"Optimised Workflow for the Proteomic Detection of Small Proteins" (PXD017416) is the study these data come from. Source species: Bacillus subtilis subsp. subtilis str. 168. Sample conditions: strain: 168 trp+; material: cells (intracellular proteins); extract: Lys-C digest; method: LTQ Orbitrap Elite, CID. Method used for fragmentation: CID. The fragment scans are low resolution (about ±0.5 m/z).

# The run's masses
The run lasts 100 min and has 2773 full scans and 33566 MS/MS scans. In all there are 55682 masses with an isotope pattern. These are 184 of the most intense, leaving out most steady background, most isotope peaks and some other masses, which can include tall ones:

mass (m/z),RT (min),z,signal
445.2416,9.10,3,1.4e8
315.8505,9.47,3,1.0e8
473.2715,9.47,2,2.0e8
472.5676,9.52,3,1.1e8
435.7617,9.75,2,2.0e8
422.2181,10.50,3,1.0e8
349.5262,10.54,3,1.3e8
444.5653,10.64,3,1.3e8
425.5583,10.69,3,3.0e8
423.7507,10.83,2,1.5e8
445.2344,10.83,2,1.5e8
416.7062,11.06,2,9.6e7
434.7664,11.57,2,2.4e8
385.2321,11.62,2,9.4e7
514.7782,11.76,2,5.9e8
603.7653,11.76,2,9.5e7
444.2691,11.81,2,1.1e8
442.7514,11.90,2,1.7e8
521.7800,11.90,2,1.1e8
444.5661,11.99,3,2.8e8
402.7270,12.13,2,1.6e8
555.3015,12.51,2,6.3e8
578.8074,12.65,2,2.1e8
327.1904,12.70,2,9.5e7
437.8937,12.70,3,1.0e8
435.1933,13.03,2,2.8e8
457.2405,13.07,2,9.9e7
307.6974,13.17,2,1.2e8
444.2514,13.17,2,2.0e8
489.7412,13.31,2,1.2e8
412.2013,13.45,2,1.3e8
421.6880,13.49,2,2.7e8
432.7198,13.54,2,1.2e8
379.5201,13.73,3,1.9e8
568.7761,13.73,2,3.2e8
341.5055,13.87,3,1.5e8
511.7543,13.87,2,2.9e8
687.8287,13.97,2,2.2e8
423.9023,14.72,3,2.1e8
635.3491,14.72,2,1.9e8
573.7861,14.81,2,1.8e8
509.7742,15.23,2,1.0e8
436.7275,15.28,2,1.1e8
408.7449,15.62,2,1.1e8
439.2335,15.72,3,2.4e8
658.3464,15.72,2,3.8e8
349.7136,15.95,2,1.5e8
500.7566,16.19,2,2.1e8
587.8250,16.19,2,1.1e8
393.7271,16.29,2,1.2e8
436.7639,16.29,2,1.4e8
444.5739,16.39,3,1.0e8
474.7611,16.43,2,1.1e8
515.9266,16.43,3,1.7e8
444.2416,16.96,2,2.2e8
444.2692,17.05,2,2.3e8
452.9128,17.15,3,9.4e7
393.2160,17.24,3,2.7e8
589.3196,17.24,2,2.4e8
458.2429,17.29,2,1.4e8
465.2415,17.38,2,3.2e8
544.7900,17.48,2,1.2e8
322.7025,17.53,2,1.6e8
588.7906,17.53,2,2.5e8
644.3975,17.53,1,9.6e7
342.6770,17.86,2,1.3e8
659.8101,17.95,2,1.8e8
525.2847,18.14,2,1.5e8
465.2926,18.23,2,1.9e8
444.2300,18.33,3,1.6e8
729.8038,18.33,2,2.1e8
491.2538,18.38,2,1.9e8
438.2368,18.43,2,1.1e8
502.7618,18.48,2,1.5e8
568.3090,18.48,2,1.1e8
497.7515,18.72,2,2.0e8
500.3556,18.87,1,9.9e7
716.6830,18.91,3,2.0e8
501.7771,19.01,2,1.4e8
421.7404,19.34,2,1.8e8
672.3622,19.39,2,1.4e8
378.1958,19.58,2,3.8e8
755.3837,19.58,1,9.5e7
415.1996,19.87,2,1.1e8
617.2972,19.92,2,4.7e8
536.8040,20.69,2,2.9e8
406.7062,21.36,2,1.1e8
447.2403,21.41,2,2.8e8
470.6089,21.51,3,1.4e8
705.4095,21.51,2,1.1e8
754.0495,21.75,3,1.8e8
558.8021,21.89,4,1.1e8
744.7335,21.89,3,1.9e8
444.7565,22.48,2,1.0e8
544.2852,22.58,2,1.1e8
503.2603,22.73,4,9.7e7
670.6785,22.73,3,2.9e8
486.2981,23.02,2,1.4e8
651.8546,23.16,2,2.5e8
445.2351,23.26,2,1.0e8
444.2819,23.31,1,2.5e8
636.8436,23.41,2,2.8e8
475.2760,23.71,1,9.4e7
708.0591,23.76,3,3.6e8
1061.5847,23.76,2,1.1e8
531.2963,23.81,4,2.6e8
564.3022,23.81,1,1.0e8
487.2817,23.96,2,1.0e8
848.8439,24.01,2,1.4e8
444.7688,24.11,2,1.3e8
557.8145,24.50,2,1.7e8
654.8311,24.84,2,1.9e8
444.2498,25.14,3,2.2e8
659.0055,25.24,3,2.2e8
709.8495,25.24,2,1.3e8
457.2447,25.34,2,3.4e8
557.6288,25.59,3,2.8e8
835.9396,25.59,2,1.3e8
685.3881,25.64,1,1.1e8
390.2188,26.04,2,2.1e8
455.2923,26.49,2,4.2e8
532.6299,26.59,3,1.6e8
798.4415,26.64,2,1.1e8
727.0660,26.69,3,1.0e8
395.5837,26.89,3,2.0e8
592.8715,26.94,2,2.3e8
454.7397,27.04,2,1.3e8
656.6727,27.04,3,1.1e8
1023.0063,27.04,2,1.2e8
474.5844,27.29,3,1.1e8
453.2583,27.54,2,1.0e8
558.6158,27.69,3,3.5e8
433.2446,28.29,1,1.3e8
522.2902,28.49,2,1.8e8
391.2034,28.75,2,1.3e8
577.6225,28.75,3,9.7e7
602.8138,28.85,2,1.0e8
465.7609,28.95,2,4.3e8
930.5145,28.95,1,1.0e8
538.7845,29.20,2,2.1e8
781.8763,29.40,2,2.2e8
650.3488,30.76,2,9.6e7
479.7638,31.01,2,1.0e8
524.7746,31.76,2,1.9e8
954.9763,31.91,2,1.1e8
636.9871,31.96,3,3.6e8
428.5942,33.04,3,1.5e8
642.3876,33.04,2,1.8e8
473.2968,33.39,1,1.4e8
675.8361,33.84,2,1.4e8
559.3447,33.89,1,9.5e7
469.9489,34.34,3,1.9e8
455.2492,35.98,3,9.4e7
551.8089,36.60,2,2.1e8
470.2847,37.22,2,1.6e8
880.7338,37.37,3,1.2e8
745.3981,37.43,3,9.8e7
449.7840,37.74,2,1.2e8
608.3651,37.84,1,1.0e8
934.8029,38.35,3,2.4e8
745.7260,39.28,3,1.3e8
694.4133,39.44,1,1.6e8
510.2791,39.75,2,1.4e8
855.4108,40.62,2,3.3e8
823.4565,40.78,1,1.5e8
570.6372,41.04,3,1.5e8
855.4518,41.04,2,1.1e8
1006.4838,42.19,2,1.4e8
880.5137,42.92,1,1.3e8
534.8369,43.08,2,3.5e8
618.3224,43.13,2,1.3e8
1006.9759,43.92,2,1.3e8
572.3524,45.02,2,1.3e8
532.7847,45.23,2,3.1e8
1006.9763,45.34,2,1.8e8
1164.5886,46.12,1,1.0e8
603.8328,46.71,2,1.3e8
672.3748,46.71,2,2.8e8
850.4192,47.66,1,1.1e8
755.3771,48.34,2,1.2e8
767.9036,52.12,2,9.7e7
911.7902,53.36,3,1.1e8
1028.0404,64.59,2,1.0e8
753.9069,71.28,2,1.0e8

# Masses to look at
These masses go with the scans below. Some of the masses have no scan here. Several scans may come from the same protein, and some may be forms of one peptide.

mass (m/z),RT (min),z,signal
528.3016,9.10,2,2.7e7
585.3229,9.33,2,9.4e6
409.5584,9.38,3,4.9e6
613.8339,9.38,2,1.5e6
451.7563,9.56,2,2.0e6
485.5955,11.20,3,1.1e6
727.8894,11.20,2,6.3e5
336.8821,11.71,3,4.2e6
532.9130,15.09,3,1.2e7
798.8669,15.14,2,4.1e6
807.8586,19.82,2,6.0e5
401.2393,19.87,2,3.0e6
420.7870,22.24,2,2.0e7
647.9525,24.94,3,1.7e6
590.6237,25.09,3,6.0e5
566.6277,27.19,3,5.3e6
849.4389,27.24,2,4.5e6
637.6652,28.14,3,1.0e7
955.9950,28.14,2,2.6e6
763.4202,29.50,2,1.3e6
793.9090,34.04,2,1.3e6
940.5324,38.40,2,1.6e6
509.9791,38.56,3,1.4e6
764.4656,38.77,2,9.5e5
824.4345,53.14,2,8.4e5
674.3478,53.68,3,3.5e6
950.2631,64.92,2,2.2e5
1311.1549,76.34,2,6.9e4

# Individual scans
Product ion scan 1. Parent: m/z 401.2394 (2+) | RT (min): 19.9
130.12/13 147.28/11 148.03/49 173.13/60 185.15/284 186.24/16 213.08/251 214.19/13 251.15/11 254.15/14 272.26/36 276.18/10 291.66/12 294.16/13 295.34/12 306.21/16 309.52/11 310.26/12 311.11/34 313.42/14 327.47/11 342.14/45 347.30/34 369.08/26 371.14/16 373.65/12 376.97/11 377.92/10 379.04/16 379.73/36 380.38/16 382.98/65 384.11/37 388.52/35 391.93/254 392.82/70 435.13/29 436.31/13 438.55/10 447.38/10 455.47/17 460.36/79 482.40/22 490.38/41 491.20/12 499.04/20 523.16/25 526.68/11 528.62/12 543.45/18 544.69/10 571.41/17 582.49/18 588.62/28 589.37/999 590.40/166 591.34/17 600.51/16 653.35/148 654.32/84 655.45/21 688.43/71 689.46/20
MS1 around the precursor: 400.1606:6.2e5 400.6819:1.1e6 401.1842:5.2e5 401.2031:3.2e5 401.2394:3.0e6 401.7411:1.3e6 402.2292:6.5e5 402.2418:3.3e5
Best candidate: LVEIAEK (confidence 0.98)
Assignments: 347.30 (y3); 460.36 (y4); 589.37 (y5); 688.43 (y6); 213.08 (b2); 342.14 (b3); 185.15 (a2); 391.93 (parent-18(2+)); 590.40 (y5 isotope); 689.46 (y6 isotope)

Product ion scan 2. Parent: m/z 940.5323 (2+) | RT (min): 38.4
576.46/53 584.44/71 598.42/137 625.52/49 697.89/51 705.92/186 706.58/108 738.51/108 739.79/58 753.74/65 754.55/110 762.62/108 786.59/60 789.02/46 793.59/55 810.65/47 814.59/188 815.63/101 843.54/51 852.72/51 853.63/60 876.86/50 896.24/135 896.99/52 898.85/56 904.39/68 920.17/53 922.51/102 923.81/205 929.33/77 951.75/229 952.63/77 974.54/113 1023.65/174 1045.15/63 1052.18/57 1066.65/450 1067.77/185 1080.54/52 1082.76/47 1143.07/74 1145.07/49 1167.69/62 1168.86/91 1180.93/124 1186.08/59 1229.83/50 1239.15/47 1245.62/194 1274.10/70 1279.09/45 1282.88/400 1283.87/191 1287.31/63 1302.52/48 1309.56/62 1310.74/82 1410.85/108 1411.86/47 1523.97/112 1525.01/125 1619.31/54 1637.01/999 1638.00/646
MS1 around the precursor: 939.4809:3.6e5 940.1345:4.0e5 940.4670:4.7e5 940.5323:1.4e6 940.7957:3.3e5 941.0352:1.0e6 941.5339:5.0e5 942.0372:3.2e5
Best candidate: AAVLNRINVDTDQIIPK (confidence 0.99)
Assignments: 598.42 (y5); 814.59 (y7); 706.58 (y12(2+)); 625.52 (b6); 738.51 (b7); 852.72 (b8); 951.75 (b9); 1066.65 (b10); 1167.69 (b11); 1282.88 (b12); 1410.85 (b13); 705.92 (b13(2+)); 1523.97 (b14); 762.62 (b14(2+)); 1637.01 (b15); 896.24 (y16-18(2+)); 815.63 (y7 isotope); 952.63 (b9 isotope); 1067.77 (b10 isotope); 1283.87 (b12 isotope); 1525.01 (b14 isotope); 1638.00 (b15 isotope)

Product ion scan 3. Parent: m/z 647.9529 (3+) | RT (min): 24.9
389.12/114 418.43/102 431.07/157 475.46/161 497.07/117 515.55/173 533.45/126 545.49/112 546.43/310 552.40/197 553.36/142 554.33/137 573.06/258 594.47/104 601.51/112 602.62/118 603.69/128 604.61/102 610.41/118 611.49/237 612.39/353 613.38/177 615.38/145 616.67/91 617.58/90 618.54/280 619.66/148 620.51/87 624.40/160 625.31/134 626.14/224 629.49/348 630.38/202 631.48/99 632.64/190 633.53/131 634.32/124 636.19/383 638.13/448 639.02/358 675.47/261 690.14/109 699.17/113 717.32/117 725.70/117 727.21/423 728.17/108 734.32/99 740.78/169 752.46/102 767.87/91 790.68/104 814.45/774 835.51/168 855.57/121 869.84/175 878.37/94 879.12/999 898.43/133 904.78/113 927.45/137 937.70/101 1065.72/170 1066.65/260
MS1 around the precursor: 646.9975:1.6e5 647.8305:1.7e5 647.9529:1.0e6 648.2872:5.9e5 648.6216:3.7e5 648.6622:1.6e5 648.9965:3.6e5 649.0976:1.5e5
Best candidate: ANEFRVC[+57.0215]DDC[+57.0215]Q[+0.9840]ATNIK (confidence 0.98)
Assignments: 475.46 (y4); 546.43 (y5); 675.47 (y6); 835.51 (y7); 533.45 (y9(2+)); 814.45 (y13(2+)); 879.12 (y14(2+)); 497.07 (b8(2+)); 699.17 (b11(2+)); 734.32 (b12(2+)); 898.43 (b15(2+))

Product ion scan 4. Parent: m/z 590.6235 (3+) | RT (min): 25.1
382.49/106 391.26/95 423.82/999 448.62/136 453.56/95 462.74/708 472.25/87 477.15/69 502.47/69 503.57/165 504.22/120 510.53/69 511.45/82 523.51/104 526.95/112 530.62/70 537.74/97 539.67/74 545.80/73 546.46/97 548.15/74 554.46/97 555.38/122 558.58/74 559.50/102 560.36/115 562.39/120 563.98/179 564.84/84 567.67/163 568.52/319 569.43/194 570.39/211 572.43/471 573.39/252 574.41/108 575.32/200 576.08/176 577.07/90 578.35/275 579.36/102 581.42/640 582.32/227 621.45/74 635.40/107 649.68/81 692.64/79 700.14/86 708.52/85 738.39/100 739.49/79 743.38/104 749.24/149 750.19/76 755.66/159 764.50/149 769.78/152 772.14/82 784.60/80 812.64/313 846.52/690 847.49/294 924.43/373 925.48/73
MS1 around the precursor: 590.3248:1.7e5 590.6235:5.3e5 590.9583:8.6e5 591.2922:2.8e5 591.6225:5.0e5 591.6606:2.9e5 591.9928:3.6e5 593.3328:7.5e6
Best candidate: SREVYEC[+57.0215]PGAM[+15.9949]TLIK (confidence 0.99)
Assignments: 621.45 (y5); 846.52 (y8); 423.82 (y8(2+)); 568.52 (y10(2+)); 472.25 (b4); 635.40 (b5); 924.43 (b7); 462.74 (b7(2+)); 511.45 (b8(2+)); 539.67 (b9(2+)); 575.32 (b10(2+)); 812.64 (b14(2+)); 502.47 (b8-18(2+)); 847.49 (y8 isotope); 925.48 (b7 isotope)

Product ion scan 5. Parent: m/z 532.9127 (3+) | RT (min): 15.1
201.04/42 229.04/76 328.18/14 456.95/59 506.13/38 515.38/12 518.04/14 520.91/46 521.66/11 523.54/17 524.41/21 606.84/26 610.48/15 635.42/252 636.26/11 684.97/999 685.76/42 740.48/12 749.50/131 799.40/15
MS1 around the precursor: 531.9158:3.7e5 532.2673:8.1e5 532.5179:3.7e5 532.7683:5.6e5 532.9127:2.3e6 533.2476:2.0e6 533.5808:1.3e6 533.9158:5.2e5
Best candidate: VEVGC[+57.0215]QSYC[+57.0215]GPGRK (confidence 0.90)
Assignments: 606.84 (y10(2+)); 635.42 (y11(2+)); 684.97 (y12(2+)); 749.50 (y13(2+)); 229.04 (b2); 201.04 (a2)

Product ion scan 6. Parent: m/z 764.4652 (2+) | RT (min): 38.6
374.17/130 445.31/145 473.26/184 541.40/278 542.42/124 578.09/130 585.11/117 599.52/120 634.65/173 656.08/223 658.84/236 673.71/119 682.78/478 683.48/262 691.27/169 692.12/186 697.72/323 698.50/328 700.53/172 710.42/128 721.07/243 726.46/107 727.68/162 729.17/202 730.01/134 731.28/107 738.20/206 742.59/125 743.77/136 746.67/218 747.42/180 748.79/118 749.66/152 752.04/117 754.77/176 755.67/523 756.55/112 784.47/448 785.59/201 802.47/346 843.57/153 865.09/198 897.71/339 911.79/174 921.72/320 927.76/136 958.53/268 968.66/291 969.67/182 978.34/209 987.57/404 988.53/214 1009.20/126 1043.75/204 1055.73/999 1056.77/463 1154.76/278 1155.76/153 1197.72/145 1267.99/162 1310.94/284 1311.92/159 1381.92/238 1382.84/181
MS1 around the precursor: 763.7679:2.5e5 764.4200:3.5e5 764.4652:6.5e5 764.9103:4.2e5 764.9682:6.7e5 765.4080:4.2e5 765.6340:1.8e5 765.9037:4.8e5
Best candidate: YPLVSALSRPLIAK (confidence 0.99)
Assignments: 541.40 (y5); 697.72 (y6); 784.47 (y7); 897.71 (y8); 968.66 (y9); 1055.73 (y10); 1154.76 (y11); 578.09 (y11(2+)); 1267.99 (y12); 634.65 (y12(2+)); 374.17 (b3); 473.26 (b4); 987.57 (b9); 1197.72 (b11); 1310.94 (b12); 1381.92 (b13); 726.46 (b7-18); 445.31 (a4); 755.67 (parent-18(2+)); 785.59 (y7 isotope); 969.67 (y9 isotope); 988.53 (b9 isotope); 1056.77 (y10 isotope); 1155.76 (y11 isotope); 1311.92 (b12 isotope); 1382.84 (b13 isotope)

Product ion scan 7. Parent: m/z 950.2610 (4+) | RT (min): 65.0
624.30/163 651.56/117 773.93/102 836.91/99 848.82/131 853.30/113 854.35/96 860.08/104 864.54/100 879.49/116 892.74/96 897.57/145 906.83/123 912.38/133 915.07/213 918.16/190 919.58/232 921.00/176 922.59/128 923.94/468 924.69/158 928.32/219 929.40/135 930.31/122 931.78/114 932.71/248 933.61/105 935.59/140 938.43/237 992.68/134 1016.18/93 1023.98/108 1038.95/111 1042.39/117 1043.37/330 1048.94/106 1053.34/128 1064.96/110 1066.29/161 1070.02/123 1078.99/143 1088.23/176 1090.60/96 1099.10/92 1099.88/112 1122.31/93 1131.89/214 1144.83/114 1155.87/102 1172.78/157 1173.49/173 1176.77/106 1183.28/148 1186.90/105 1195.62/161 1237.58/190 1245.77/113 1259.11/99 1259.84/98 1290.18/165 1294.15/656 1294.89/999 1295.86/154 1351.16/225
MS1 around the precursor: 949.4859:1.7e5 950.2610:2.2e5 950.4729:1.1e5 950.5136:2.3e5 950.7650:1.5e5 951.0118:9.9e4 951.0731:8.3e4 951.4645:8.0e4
Best candidate: not identified

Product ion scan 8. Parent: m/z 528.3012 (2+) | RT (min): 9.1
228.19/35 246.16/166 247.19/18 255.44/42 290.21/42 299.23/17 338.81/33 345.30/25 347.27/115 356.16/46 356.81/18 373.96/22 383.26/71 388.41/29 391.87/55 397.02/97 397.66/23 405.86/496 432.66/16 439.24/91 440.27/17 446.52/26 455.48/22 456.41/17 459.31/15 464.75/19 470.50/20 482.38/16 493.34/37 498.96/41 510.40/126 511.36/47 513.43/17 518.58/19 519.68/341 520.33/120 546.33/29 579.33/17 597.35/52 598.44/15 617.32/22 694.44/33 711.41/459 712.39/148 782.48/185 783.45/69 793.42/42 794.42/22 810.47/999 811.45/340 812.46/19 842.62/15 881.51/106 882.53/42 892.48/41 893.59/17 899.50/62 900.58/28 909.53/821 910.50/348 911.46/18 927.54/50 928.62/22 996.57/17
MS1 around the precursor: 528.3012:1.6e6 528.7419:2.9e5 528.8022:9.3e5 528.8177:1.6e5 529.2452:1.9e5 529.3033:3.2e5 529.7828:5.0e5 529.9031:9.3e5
Best candidate: RGPQASNVVK (confidence 0.99)
Assignments: 246.16 (y2); 345.30 (y3); 459.31 (y4); 546.33 (y5); 617.32 (y6); 899.50 (y9); 439.24 (b4); 510.40 (b5); 597.35 (b6); 711.41 (b7); 810.47 (b8); 405.86 (b8(2+)); 909.53 (b9); 228.19 (y2-18); 493.34 (b5-17); 694.44 (b7-17); 347.27 (b7-18(2+)); 793.42 (b8-17); 892.48 (b9-17); 782.48 (a8); 881.51 (y9-18 or a9); 519.68 (parent-18(2+)); 440.27 (b4 isotope); 511.36 (b5 isotope); 598.44 (b6 isotope); 712.39 (b7 isotope); 794.42 (b8-17 isotope); 811.45 (b8 isotope); 893.59 (b9-17 isotope); 900.58 (y9 isotope); 910.50 (b9 isotope)

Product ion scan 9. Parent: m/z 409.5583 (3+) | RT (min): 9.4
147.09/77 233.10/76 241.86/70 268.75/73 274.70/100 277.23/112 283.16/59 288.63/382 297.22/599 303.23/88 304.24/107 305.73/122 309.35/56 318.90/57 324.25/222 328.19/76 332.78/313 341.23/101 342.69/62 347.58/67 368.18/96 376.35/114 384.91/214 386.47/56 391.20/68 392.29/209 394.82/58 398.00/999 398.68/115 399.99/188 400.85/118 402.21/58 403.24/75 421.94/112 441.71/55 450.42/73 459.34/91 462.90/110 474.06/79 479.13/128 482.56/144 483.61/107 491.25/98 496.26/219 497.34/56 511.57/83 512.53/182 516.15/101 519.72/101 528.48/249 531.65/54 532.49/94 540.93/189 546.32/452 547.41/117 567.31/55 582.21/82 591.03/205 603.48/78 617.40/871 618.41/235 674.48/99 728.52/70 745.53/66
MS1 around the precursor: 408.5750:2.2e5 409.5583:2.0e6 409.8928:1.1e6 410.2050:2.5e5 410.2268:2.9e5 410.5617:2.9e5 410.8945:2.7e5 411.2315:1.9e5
Relative to scan 8, the neutral mass is about 171.07 Da heavier. Shared peaks include that scan's y4, y5 and y6. Moved by the same mass, divided by the ion's charge: scan 8's b8(2+) to 491.25 (b10(2+) here).
Best candidate: GNRGPQASNVVK (confidence 0.99)
Assignments: 147.09 (y1); 459.34 (y4); 546.32 (y5); 617.40 (y6); 309.35 (y6(2+)); 745.53 (y7); 421.94 (y8(2+)); 450.42 (y9(2+)); 528.48 (y10(2+)); 305.73 (b6(2+)); 341.23 (b7(2+)); 491.25 (b10(2+)); 540.93 (b11(2+)); 368.18 (b4-17); 547.41 (y5 isotope); 618.41 (y6 isotope)

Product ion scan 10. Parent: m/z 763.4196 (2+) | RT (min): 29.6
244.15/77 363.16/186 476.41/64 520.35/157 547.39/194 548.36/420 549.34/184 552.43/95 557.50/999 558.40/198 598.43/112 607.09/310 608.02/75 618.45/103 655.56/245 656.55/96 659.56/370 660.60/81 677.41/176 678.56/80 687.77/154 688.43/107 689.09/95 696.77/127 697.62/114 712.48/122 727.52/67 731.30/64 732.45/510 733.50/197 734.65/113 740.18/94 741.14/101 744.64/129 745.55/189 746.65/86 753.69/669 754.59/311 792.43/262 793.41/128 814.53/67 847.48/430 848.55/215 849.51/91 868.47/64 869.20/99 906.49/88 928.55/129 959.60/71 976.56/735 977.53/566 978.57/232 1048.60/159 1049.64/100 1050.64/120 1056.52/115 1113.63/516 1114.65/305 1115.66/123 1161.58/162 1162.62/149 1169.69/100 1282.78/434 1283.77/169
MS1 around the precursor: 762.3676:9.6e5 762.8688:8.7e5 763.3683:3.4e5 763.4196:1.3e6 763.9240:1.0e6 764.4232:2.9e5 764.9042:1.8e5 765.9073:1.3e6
Best candidate: NRINVDTDQIIPK (confidence 0.40)
Assignments: 244.15 (y2); 598.43 (y5); 814.53 (y7); 712.48 (b6); 928.55 (b8); 1056.52 (b9); 1169.69 (b10); 1282.78 (b11); 1283.77 (b11 isotope)

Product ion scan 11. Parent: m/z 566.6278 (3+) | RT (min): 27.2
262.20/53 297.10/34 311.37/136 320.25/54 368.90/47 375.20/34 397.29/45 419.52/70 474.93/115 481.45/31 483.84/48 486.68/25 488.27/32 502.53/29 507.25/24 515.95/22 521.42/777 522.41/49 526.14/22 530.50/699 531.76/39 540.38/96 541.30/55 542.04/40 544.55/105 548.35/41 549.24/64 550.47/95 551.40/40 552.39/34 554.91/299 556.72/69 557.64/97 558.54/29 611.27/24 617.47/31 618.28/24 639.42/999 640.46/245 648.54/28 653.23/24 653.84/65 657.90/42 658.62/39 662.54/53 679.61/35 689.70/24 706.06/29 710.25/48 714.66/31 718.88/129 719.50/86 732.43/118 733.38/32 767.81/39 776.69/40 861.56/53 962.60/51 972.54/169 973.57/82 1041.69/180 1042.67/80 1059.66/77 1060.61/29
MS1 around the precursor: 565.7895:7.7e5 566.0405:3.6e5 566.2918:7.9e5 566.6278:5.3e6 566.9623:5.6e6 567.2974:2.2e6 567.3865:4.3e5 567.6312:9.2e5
Best candidate: NRPLSAPTEDELIDK (confidence 0.99)
Assignments: 262.20 (y2); 375.20 (y3); 488.27 (y4); 617.47 (y5); 732.43 (y6); 861.56 (y7); 962.60 (y8); 1059.66 (y9); 530.50 (y9(2+)); 481.45 (b4); 639.42 (b6); 368.90 (b7(2+)); 483.84 (b9(2+)); 662.54 (b12(2+)); 718.88 (b13(2+)); 521.42 (y9-18(2+)); 550.47 (b5-18); 311.37 (b6-18(2+)); 474.93 (b9-18(2+)); 540.38 (a5); 640.46 (b6 isotope); 733.38 (y6 isotope); 1060.61 (y9 isotope)

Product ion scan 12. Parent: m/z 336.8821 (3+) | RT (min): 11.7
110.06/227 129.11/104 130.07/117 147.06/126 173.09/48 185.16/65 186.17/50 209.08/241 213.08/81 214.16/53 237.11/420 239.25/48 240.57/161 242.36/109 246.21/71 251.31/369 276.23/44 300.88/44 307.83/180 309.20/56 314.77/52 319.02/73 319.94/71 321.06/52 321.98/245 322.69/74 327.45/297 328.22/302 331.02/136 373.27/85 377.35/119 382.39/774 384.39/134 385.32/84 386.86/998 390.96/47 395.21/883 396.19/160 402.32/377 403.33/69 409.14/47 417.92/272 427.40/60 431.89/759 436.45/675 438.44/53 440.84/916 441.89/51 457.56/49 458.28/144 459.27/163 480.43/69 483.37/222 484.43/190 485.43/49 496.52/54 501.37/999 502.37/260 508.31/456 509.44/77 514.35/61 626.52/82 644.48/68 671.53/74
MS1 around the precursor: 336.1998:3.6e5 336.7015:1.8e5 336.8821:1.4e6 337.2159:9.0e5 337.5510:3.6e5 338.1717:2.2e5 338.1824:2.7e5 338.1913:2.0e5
Best candidate: HVTGIVRVK (confidence 0.99)
Assignments: 147.06 (y1); 246.21 (y2); 402.32 (y3); 501.37 (y4); 251.31 (y4(2+)); 307.83 (y5(2+)); 671.53 (y6); 386.86 (y7(2+)); 436.45 (y8(2+)); 237.11 (b2); 395.21 (b4); 508.31 (b5); 382.39 (b7(2+)); 431.89 (b8(2+)); 129.11 (y1-18); 130.07 (y1-17); 373.27 (b7-18(2+)); 209.08 (a2); 331.02 (parent-18(3+)); 110.06 (Imm-H); 396.19 (b4 isotope); 403.33 (y3 isotope); 502.37 (y4 isotope); 509.44 (b5 isotope)

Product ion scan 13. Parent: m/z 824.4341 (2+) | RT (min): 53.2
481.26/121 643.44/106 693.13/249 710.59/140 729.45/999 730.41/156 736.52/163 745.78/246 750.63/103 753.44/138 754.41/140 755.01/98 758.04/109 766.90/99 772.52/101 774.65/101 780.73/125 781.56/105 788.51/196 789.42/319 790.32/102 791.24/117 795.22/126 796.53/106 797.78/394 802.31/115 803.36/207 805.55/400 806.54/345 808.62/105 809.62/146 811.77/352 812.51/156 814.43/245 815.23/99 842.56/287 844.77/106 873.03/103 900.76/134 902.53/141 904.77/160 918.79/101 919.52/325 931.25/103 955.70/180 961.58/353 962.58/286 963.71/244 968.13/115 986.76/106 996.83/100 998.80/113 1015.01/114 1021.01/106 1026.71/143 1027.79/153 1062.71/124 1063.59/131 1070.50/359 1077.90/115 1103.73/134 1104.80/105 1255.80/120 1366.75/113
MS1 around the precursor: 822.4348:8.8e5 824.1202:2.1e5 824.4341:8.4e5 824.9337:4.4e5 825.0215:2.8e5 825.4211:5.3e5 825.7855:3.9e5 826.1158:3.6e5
Best candidate: [+57.0215]-YGDGGADLLPLTGLTK (confidence 0.20) / YGD[+57.0215]GGADLLPLTGLTK (confidence 0.10)
The doubt is over which residue is modified.
Assignments, taking the likeliest candidate: 729.45 (y7); 842.56 (y8); 955.70 (y9); 1070.50 (y10); 1255.80 (y13); 693.13 (b7); 919.52 (b9); 730.41 (y7 isotope)

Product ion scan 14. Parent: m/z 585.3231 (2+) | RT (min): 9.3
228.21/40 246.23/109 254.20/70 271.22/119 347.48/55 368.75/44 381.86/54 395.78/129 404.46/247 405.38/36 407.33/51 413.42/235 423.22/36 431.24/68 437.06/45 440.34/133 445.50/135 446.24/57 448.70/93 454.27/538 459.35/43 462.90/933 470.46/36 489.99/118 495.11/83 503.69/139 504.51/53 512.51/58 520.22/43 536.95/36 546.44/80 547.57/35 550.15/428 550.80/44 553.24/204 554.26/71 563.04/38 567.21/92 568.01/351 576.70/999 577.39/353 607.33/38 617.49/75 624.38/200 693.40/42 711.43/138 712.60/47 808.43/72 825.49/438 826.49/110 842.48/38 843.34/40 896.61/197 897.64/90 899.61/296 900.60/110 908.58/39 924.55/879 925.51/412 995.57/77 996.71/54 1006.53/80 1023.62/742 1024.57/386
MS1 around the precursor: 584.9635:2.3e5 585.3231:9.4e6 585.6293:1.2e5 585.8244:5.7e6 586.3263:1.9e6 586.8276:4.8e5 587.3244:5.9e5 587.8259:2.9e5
Relative to scan 9, the neutral mass is about 57.02 Da lighter. The peaks in common include that scan's y4, y5 and y6. Moved by the same mass, divided by the ion's charge: that scan's b10(2+) to 462.90 (b9(2+) here).
Best candidate: NRGPQASNVVK (confidence 0.99)
Assignments: 246.23 (y2); 459.35 (y4); 546.44 (y5); 617.49 (y6); 842.48 (y8); 899.61 (y9); 271.22 (b2); 553.24 (b5); 624.38 (b6); 711.43 (b7); 825.49 (b8); 924.55 (b9); 462.90 (b9(2+)); 1023.62 (b10); 228.21 (y2-18); 254.20 (b2-17); 407.33 (b4-18); 607.33 (b6-17); 693.40 (b7-18); 808.43 (b8-17); 1006.53 (b10-17); 995.57 (a10); 576.70 (parent-18(2+)); 547.57 (y5 isotope); 554.26 (b5 isotope); 712.60 (b7 isotope); 826.49 (b8 isotope); 900.60 (y9 isotope); 925.51 (b9 isotope); 1024.57 (b10 isotope)

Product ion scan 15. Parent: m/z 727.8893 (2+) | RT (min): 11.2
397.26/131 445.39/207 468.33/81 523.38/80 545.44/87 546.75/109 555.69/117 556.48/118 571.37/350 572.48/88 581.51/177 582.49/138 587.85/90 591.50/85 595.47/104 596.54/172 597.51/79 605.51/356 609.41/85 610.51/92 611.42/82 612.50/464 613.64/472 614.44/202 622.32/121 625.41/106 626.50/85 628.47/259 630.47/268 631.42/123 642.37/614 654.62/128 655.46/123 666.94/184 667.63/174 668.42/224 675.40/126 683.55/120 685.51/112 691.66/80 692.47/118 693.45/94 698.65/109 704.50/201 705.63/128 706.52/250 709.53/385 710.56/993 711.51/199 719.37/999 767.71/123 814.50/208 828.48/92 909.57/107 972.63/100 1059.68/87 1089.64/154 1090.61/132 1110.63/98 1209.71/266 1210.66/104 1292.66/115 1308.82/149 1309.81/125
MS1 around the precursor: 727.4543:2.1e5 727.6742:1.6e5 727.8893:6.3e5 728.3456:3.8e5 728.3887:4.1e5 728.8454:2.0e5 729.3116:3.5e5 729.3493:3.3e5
Compared with scan 14, this peptide measures about 285.13 Da heavier. Shifted by that mass, divided by the ion's charge: scan 14's b2 to 556.48 (b5 here), b6 to 909.57 (b9 here), b8 to 1110.63 (b11 here), b9 to 1209.71 (b12 here), b9(2+) to 605.51 (b12(2+) here).
Best candidate: VEGNRGPQASNVVK (confidence 0.95)
Assignments: 556.48 (b5); 613.64 (b6); 710.56 (b7); 909.57 (b9); 1110.63 (b11); 1209.71 (b12); 605.51 (b12(2+)); 1308.82 (b13); 595.47 (b6-18); 692.47 (b7-18); 719.37 (parent-18(2+)); 711.51 (b7 isotope); 1210.66 (b12 isotope); 1309.81 (b13 isotope)

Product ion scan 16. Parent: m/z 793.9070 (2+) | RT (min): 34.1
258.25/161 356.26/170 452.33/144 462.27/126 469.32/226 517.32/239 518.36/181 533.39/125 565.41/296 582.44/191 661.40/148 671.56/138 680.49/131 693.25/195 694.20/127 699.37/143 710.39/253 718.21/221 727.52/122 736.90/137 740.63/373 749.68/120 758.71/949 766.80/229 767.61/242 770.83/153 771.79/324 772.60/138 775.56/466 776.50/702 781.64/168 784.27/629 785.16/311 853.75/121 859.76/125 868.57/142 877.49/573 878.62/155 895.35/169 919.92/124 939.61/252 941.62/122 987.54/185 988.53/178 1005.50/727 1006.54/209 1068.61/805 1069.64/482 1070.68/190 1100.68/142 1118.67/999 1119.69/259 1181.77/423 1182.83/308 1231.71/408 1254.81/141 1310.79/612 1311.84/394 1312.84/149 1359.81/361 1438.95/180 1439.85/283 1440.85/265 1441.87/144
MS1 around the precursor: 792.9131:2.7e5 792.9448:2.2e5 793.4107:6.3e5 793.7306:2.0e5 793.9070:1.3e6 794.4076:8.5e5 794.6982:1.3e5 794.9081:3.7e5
Best candidate: NIGAILQTDQAEADK (confidence 0.99)
Assignments: 462.27 (y4); 533.39 (y5); 661.40 (y6); 776.50 (y7); 877.49 (y8); 1005.50 (y9); 1118.67 (y10); 1231.71 (y11); 1359.81 (y13); 680.49 (y13(2+)); 736.90 (y14(2+)); 356.26 (b4); 469.32 (b5); 582.44 (b6); 710.39 (b7); 1254.81 (b12); 1440.85 (b14); 987.54 (y9-18); 452.33 (b5-17); 565.41 (b6-17); 878.62 (y8 isotope); 1006.54 (y9 isotope); 1119.69 (y10 isotope); 1441.87 (b14 isotope)

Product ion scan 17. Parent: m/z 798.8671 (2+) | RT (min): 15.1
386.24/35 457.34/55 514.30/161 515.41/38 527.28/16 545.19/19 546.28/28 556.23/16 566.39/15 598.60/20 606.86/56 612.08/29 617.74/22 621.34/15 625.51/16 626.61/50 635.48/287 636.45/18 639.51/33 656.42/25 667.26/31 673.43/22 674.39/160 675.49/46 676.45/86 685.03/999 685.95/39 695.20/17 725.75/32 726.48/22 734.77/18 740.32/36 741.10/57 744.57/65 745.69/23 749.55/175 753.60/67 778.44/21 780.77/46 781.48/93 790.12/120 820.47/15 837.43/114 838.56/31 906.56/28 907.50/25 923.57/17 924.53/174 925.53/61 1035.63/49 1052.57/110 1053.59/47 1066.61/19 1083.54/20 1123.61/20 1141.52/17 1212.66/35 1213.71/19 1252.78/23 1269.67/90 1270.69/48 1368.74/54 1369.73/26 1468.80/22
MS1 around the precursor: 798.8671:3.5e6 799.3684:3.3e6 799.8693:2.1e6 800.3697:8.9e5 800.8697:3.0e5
The same neutral mass as scan 5, in a different charge state and at about the same time. The peaks in common include that scan's y10(2+), y11(2+), y12(2+) and y13(2+).
Best candidate: VEVGC[+57.0215]QSYC[+57.0215]GPGRK (confidence 0.99)
Assignments: 457.34 (y4); 514.30 (y5); 674.39 (y6); 837.43 (y7); 924.53 (y8); 1052.57 (y9); 1212.66 (y10); 606.86 (y10(2+)); 1269.67 (y11); 635.48 (y11(2+)); 1368.74 (y12); 685.03 (y12(2+)); 749.55 (y13(2+)); 673.43 (b6); 1083.54 (b9); 527.28 (b5-18); 790.12 (parent-18(2+)); 515.41 (y5 isotope); 675.49 (y6 isotope); 838.56 (y7 isotope); 925.53 (y8 isotope); 1053.59 (y9 isotope); 1213.71 (y10 isotope); 1270.69 (y11 isotope); 1369.73 (y12 isotope)

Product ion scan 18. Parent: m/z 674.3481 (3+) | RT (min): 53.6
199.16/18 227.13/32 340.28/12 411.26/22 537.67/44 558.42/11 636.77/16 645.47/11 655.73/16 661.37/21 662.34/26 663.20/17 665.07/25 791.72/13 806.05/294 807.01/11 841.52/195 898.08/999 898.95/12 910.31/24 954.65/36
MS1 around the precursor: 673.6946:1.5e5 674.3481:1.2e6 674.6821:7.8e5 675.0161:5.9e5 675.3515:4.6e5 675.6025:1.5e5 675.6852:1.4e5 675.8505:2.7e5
Best candidate: IIIAPSFADIFHQNC[+57.0215]FK (confidence 0.90)
Assignments: 806.05 (y13(2+)); 537.67 (y13(3+)); 841.52 (y14(2+)); 898.08 (y15(2+)); 954.65 (y16(2+)); 227.13 (b2); 340.28 (b3); 411.26 (b4)

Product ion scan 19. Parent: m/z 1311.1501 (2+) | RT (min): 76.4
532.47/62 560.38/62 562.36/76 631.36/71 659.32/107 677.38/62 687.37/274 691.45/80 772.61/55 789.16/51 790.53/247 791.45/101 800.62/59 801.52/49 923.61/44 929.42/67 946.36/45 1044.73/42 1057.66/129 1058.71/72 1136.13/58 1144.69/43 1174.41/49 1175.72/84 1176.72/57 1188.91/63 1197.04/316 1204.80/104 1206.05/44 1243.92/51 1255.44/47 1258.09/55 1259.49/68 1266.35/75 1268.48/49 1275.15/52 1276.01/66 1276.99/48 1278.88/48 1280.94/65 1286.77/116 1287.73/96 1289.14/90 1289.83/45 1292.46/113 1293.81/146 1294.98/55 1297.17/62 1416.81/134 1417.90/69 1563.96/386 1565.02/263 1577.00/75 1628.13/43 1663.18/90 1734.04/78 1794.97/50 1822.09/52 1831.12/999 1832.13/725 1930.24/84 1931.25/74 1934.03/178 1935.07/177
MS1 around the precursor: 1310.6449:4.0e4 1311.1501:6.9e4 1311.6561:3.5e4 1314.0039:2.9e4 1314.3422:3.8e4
Best candidate: DLPAYMVPAVFIQMDELPLTGN[+0.9840]GK selected as M+1 (confidence 0.85) / DLPAYMVPAVFIQ[+0.9840]MDELPLTGN[+0.9840]GK (confidence 0.05)
A deamidated peptide is hard to tell from a heavier isotope of the unmodified one.
Assignments, taking the likeliest candidate: 687.37 (y7); 800.62 (y8); 1044.73 (y10); 1175.72 (y11); 1416.81 (y13); 1563.96 (y14); 1663.18 (y15); 1734.04 (y16); 1831.12 (y17); 1930.24 (y18); 1197.04 (y22(2+)); 560.38 (b5); 691.45 (b6); 790.53 (b7); 1057.66 (b10); 1204.80 (b11); 1577.00 (b14); 1934.03 (b17); 1286.77 (y12-17); 772.61 (b7-18); 532.47 (a5); 1289.83 (a12); 791.45 (b7 isotope); 1058.71 (b10 isotope); 1287.73 (y12-17 isotope); 1565.02 (y14 isotope); 1832.13 (y17 isotope); 1931.25 (y18 isotope); 1935.07 (b17 isotope)

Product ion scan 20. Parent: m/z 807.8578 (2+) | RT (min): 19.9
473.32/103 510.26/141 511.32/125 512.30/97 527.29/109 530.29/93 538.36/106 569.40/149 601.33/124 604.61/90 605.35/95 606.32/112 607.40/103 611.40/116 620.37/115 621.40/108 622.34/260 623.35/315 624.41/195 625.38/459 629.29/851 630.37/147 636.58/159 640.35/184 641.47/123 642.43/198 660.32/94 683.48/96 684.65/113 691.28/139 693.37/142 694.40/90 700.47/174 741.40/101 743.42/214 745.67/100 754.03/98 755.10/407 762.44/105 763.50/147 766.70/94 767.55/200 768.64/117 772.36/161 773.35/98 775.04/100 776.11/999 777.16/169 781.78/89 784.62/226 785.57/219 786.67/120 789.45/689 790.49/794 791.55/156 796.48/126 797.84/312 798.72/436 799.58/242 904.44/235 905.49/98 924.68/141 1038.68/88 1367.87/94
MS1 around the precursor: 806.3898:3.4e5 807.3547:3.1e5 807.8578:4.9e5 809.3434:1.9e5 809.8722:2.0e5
Best candidate: NIDADTEM[+15.9949]RDSFGK (confidence 0.90)
Assignments: 601.33 (y10(2+)); 741.40 (b7-18); 798.72 (parent-18(2+))

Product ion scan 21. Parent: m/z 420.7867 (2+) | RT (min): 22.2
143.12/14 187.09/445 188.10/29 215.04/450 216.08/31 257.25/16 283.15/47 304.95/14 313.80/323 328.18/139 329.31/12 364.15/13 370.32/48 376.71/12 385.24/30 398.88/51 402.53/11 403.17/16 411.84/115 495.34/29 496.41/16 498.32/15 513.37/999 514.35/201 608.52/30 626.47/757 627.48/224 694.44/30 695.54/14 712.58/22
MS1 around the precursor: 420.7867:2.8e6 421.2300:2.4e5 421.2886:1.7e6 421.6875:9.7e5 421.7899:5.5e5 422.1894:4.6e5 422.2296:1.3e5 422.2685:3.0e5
Best candidate: TLLPRLK (confidence 0.75)
Assignments: 513.37 (y4); 626.47 (y5); 313.80 (y5(2+)); 370.32 (y6(2+)); 215.04 (b2); 328.18 (b3); 694.44 (b6); 495.34 (y4-18); 187.09 (a2); 411.84 (parent-18(2+)); 514.35 (y4 isotope); 627.48 (y5 isotope); 695.54 (b6 isotope)

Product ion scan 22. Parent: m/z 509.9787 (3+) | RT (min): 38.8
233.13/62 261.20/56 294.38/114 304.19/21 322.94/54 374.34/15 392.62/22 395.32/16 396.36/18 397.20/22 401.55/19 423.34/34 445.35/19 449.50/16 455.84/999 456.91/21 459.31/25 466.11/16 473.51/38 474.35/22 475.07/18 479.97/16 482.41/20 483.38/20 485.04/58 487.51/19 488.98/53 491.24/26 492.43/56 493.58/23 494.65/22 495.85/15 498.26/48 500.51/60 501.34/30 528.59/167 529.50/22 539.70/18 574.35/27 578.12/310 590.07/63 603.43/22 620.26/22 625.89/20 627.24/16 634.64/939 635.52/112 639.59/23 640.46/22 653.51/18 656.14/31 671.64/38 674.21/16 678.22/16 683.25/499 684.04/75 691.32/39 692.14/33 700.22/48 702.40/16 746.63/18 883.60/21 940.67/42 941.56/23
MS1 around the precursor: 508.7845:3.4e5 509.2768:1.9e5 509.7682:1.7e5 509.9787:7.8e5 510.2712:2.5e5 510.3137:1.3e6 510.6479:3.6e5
Best candidate: YPLVSALSRPLIAK (confidence 0.99)
Assignments: 528.59 (y10(2+)); 578.12 (y11(2+)); 634.64 (y12(2+)); 683.25 (y13(2+)); 455.84 (y13(3+)); 261.20 (b2); 656.14 (b12(2+)); 233.13 (a2)

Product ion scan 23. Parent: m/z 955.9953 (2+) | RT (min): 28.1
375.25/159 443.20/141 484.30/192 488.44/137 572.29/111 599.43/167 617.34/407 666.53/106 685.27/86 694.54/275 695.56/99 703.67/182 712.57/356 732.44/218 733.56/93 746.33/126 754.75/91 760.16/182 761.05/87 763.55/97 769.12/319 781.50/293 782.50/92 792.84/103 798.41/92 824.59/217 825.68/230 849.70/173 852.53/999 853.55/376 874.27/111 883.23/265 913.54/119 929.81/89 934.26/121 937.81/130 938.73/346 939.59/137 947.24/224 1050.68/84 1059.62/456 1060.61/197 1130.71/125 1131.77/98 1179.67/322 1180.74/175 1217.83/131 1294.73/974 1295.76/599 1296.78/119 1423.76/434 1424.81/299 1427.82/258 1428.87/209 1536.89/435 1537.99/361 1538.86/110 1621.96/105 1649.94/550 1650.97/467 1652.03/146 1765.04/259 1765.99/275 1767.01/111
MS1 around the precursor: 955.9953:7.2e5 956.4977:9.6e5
Relative to scan 11, the neutral mass is about 213.11 Da heavier. The peaks in common include scan 11's y3, y4, y5, y6 and y9. Shifted by that mass, divided by the ion's charge: that scan's b4 to 694.54 (b6 here), b6 to 852.53 (b8 here), b12(2+) to 769.12 (b14(2+) here), b13(2+) to 825.68 (b15(2+) here).
Best candidate: VNNRPLSAPTEDELIDK (confidence 0.99)
Assignments: 375.25 (y3); 488.44 (y4); 617.34 (y5); 732.44 (y6); 1059.62 (y9); 1130.71 (y10); 1427.82 (y13); 849.70 (y15(2+)); 484.30 (b4); 694.54 (b6); 781.50 (b7); 852.53 (b8); 1050.68 (b10); 1179.67 (b11); 1294.73 (b12); 1423.76 (b13); 712.57 (b13(2+)); 1536.89 (b14); 769.12 (b14(2+)); 1649.94 (b15); 825.68 (b15(2+)); 1765.04 (b16); 883.23 (b16(2+)); 599.43 (y5-18); 763.55 (b7-18); 666.53 (a6); 824.59 (a8); 1621.96 (a15); 947.24 (parent-18(2+)); 695.56 (b6 isotope); 733.56 (y6 isotope); 782.50 (b7 isotope); 853.55 (b8 isotope); 1060.61 (y9 isotope); 1131.77 (y10 isotope); 1180.74 (b11 isotope); 1295.76 (b12 isotope); 1424.81 (b13 isotope); 1428.87 (y13 isotope); 1537.99 (b14 isotope); 1650.97 (b15 isotope); 1765.99 (b16 isotope)

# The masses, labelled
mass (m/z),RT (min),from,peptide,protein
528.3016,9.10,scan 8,RGPQASNVVK,cspD
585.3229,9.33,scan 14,NRGPQASNVVK,cspD
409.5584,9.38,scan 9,GNRGPQASNVVK,cspD
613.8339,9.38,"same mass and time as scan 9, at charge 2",GNRGPQASNVVK,cspD
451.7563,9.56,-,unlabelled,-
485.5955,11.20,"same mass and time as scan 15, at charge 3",VEGNRGPQASNVVK,cspD
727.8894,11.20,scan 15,VEGNRGPQASNVVK,cspD
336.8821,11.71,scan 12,HVTGIVRVK,argG
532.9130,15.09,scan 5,VEVGC[+57.0215]QSYC[+57.0215]GPGRK,ywzC
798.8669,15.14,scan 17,VEVGC[+57.0215]QSYC[+57.0215]GPGRK,ywzC
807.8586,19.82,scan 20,NIDADTEM[+15.9949]RDSFGK,floA
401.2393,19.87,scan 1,LVEIAEK,argG (or a close relative)
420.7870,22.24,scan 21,TLLPRLK (uncertain),"ywzC, if the peptide is right"
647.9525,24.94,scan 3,ANEFRVC[+57.0215]DDC[+57.0215]Q[+0.9840]ATNIK,ywzC
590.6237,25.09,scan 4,SREVYEC[+57.0215]PGAM[+15.9949]TLIK,argG
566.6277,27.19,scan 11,NRPLSAPTEDELIDK,ywzC
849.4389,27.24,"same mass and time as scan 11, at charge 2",NRPLSAPTEDELIDK,ywzC
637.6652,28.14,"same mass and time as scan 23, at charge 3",VNNRPLSAPTEDELIDK,ywzC
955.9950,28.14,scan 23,VNNRPLSAPTEDELIDK,ywzC
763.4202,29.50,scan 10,NRINVDTDQIIPK (only a guess),"leuD, if the peptide is right"
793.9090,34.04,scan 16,NIGAILQTDQAEADK,floA
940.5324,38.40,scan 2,AAVLNRINVDTDQIIPK,leuD
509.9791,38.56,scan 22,YPLVSALSRPLIAK,argG
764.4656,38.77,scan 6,YPLVSALSRPLIAK,argG
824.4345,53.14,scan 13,[+57.0215]-YGDGGADLLPLTGLTK (only a guess),"nadE, if the peptide is right"
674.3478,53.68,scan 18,IIIAPSFADIFHQNC[+57.0215]FK,leuD
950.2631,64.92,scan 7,unlabelled,-
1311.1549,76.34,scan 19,DLPAYMVPAVFIQMDELPLTGN[+0.9840]GK selected as M+1,srfAA

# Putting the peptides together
- Scans 1, 4, 6, 12 and 22: 4 peptides of Argininosuccinate synthase (argG, O34347). These scans cover residues 87-100, 102-108, 268-282 and 334-342 of its 403 residues. 1 of the peptides could also come from a close relative.
- Scans 2 and 18: 2 peptides of 3-isopropylmalate dehydratase small subunit (leuD, P94568). These scans cover residues 11-27 and 97-113 of its 199 residues. Scan 10 may belong here too.
- Scans 3, 5, 11, 17 and 23: 4 peptides of UPF0741 protein YwzC (ywzC, O32280). These scans cover residues 2-17, 32-45 and 51-67 of its 74 residues. Scan 21 may belong here too.
- Scans 8, 9, 14 and 15: 4 peptides of Cold shock protein CspD (cspD, P51777). These scans cover residues 52-65 of its 66 residues.
- Scans 16 and 20: 2 peptides of Flotillin-like protein FloA (floA, P54466). These scans cover residues 230-244 and 306-319 of its 331 residues.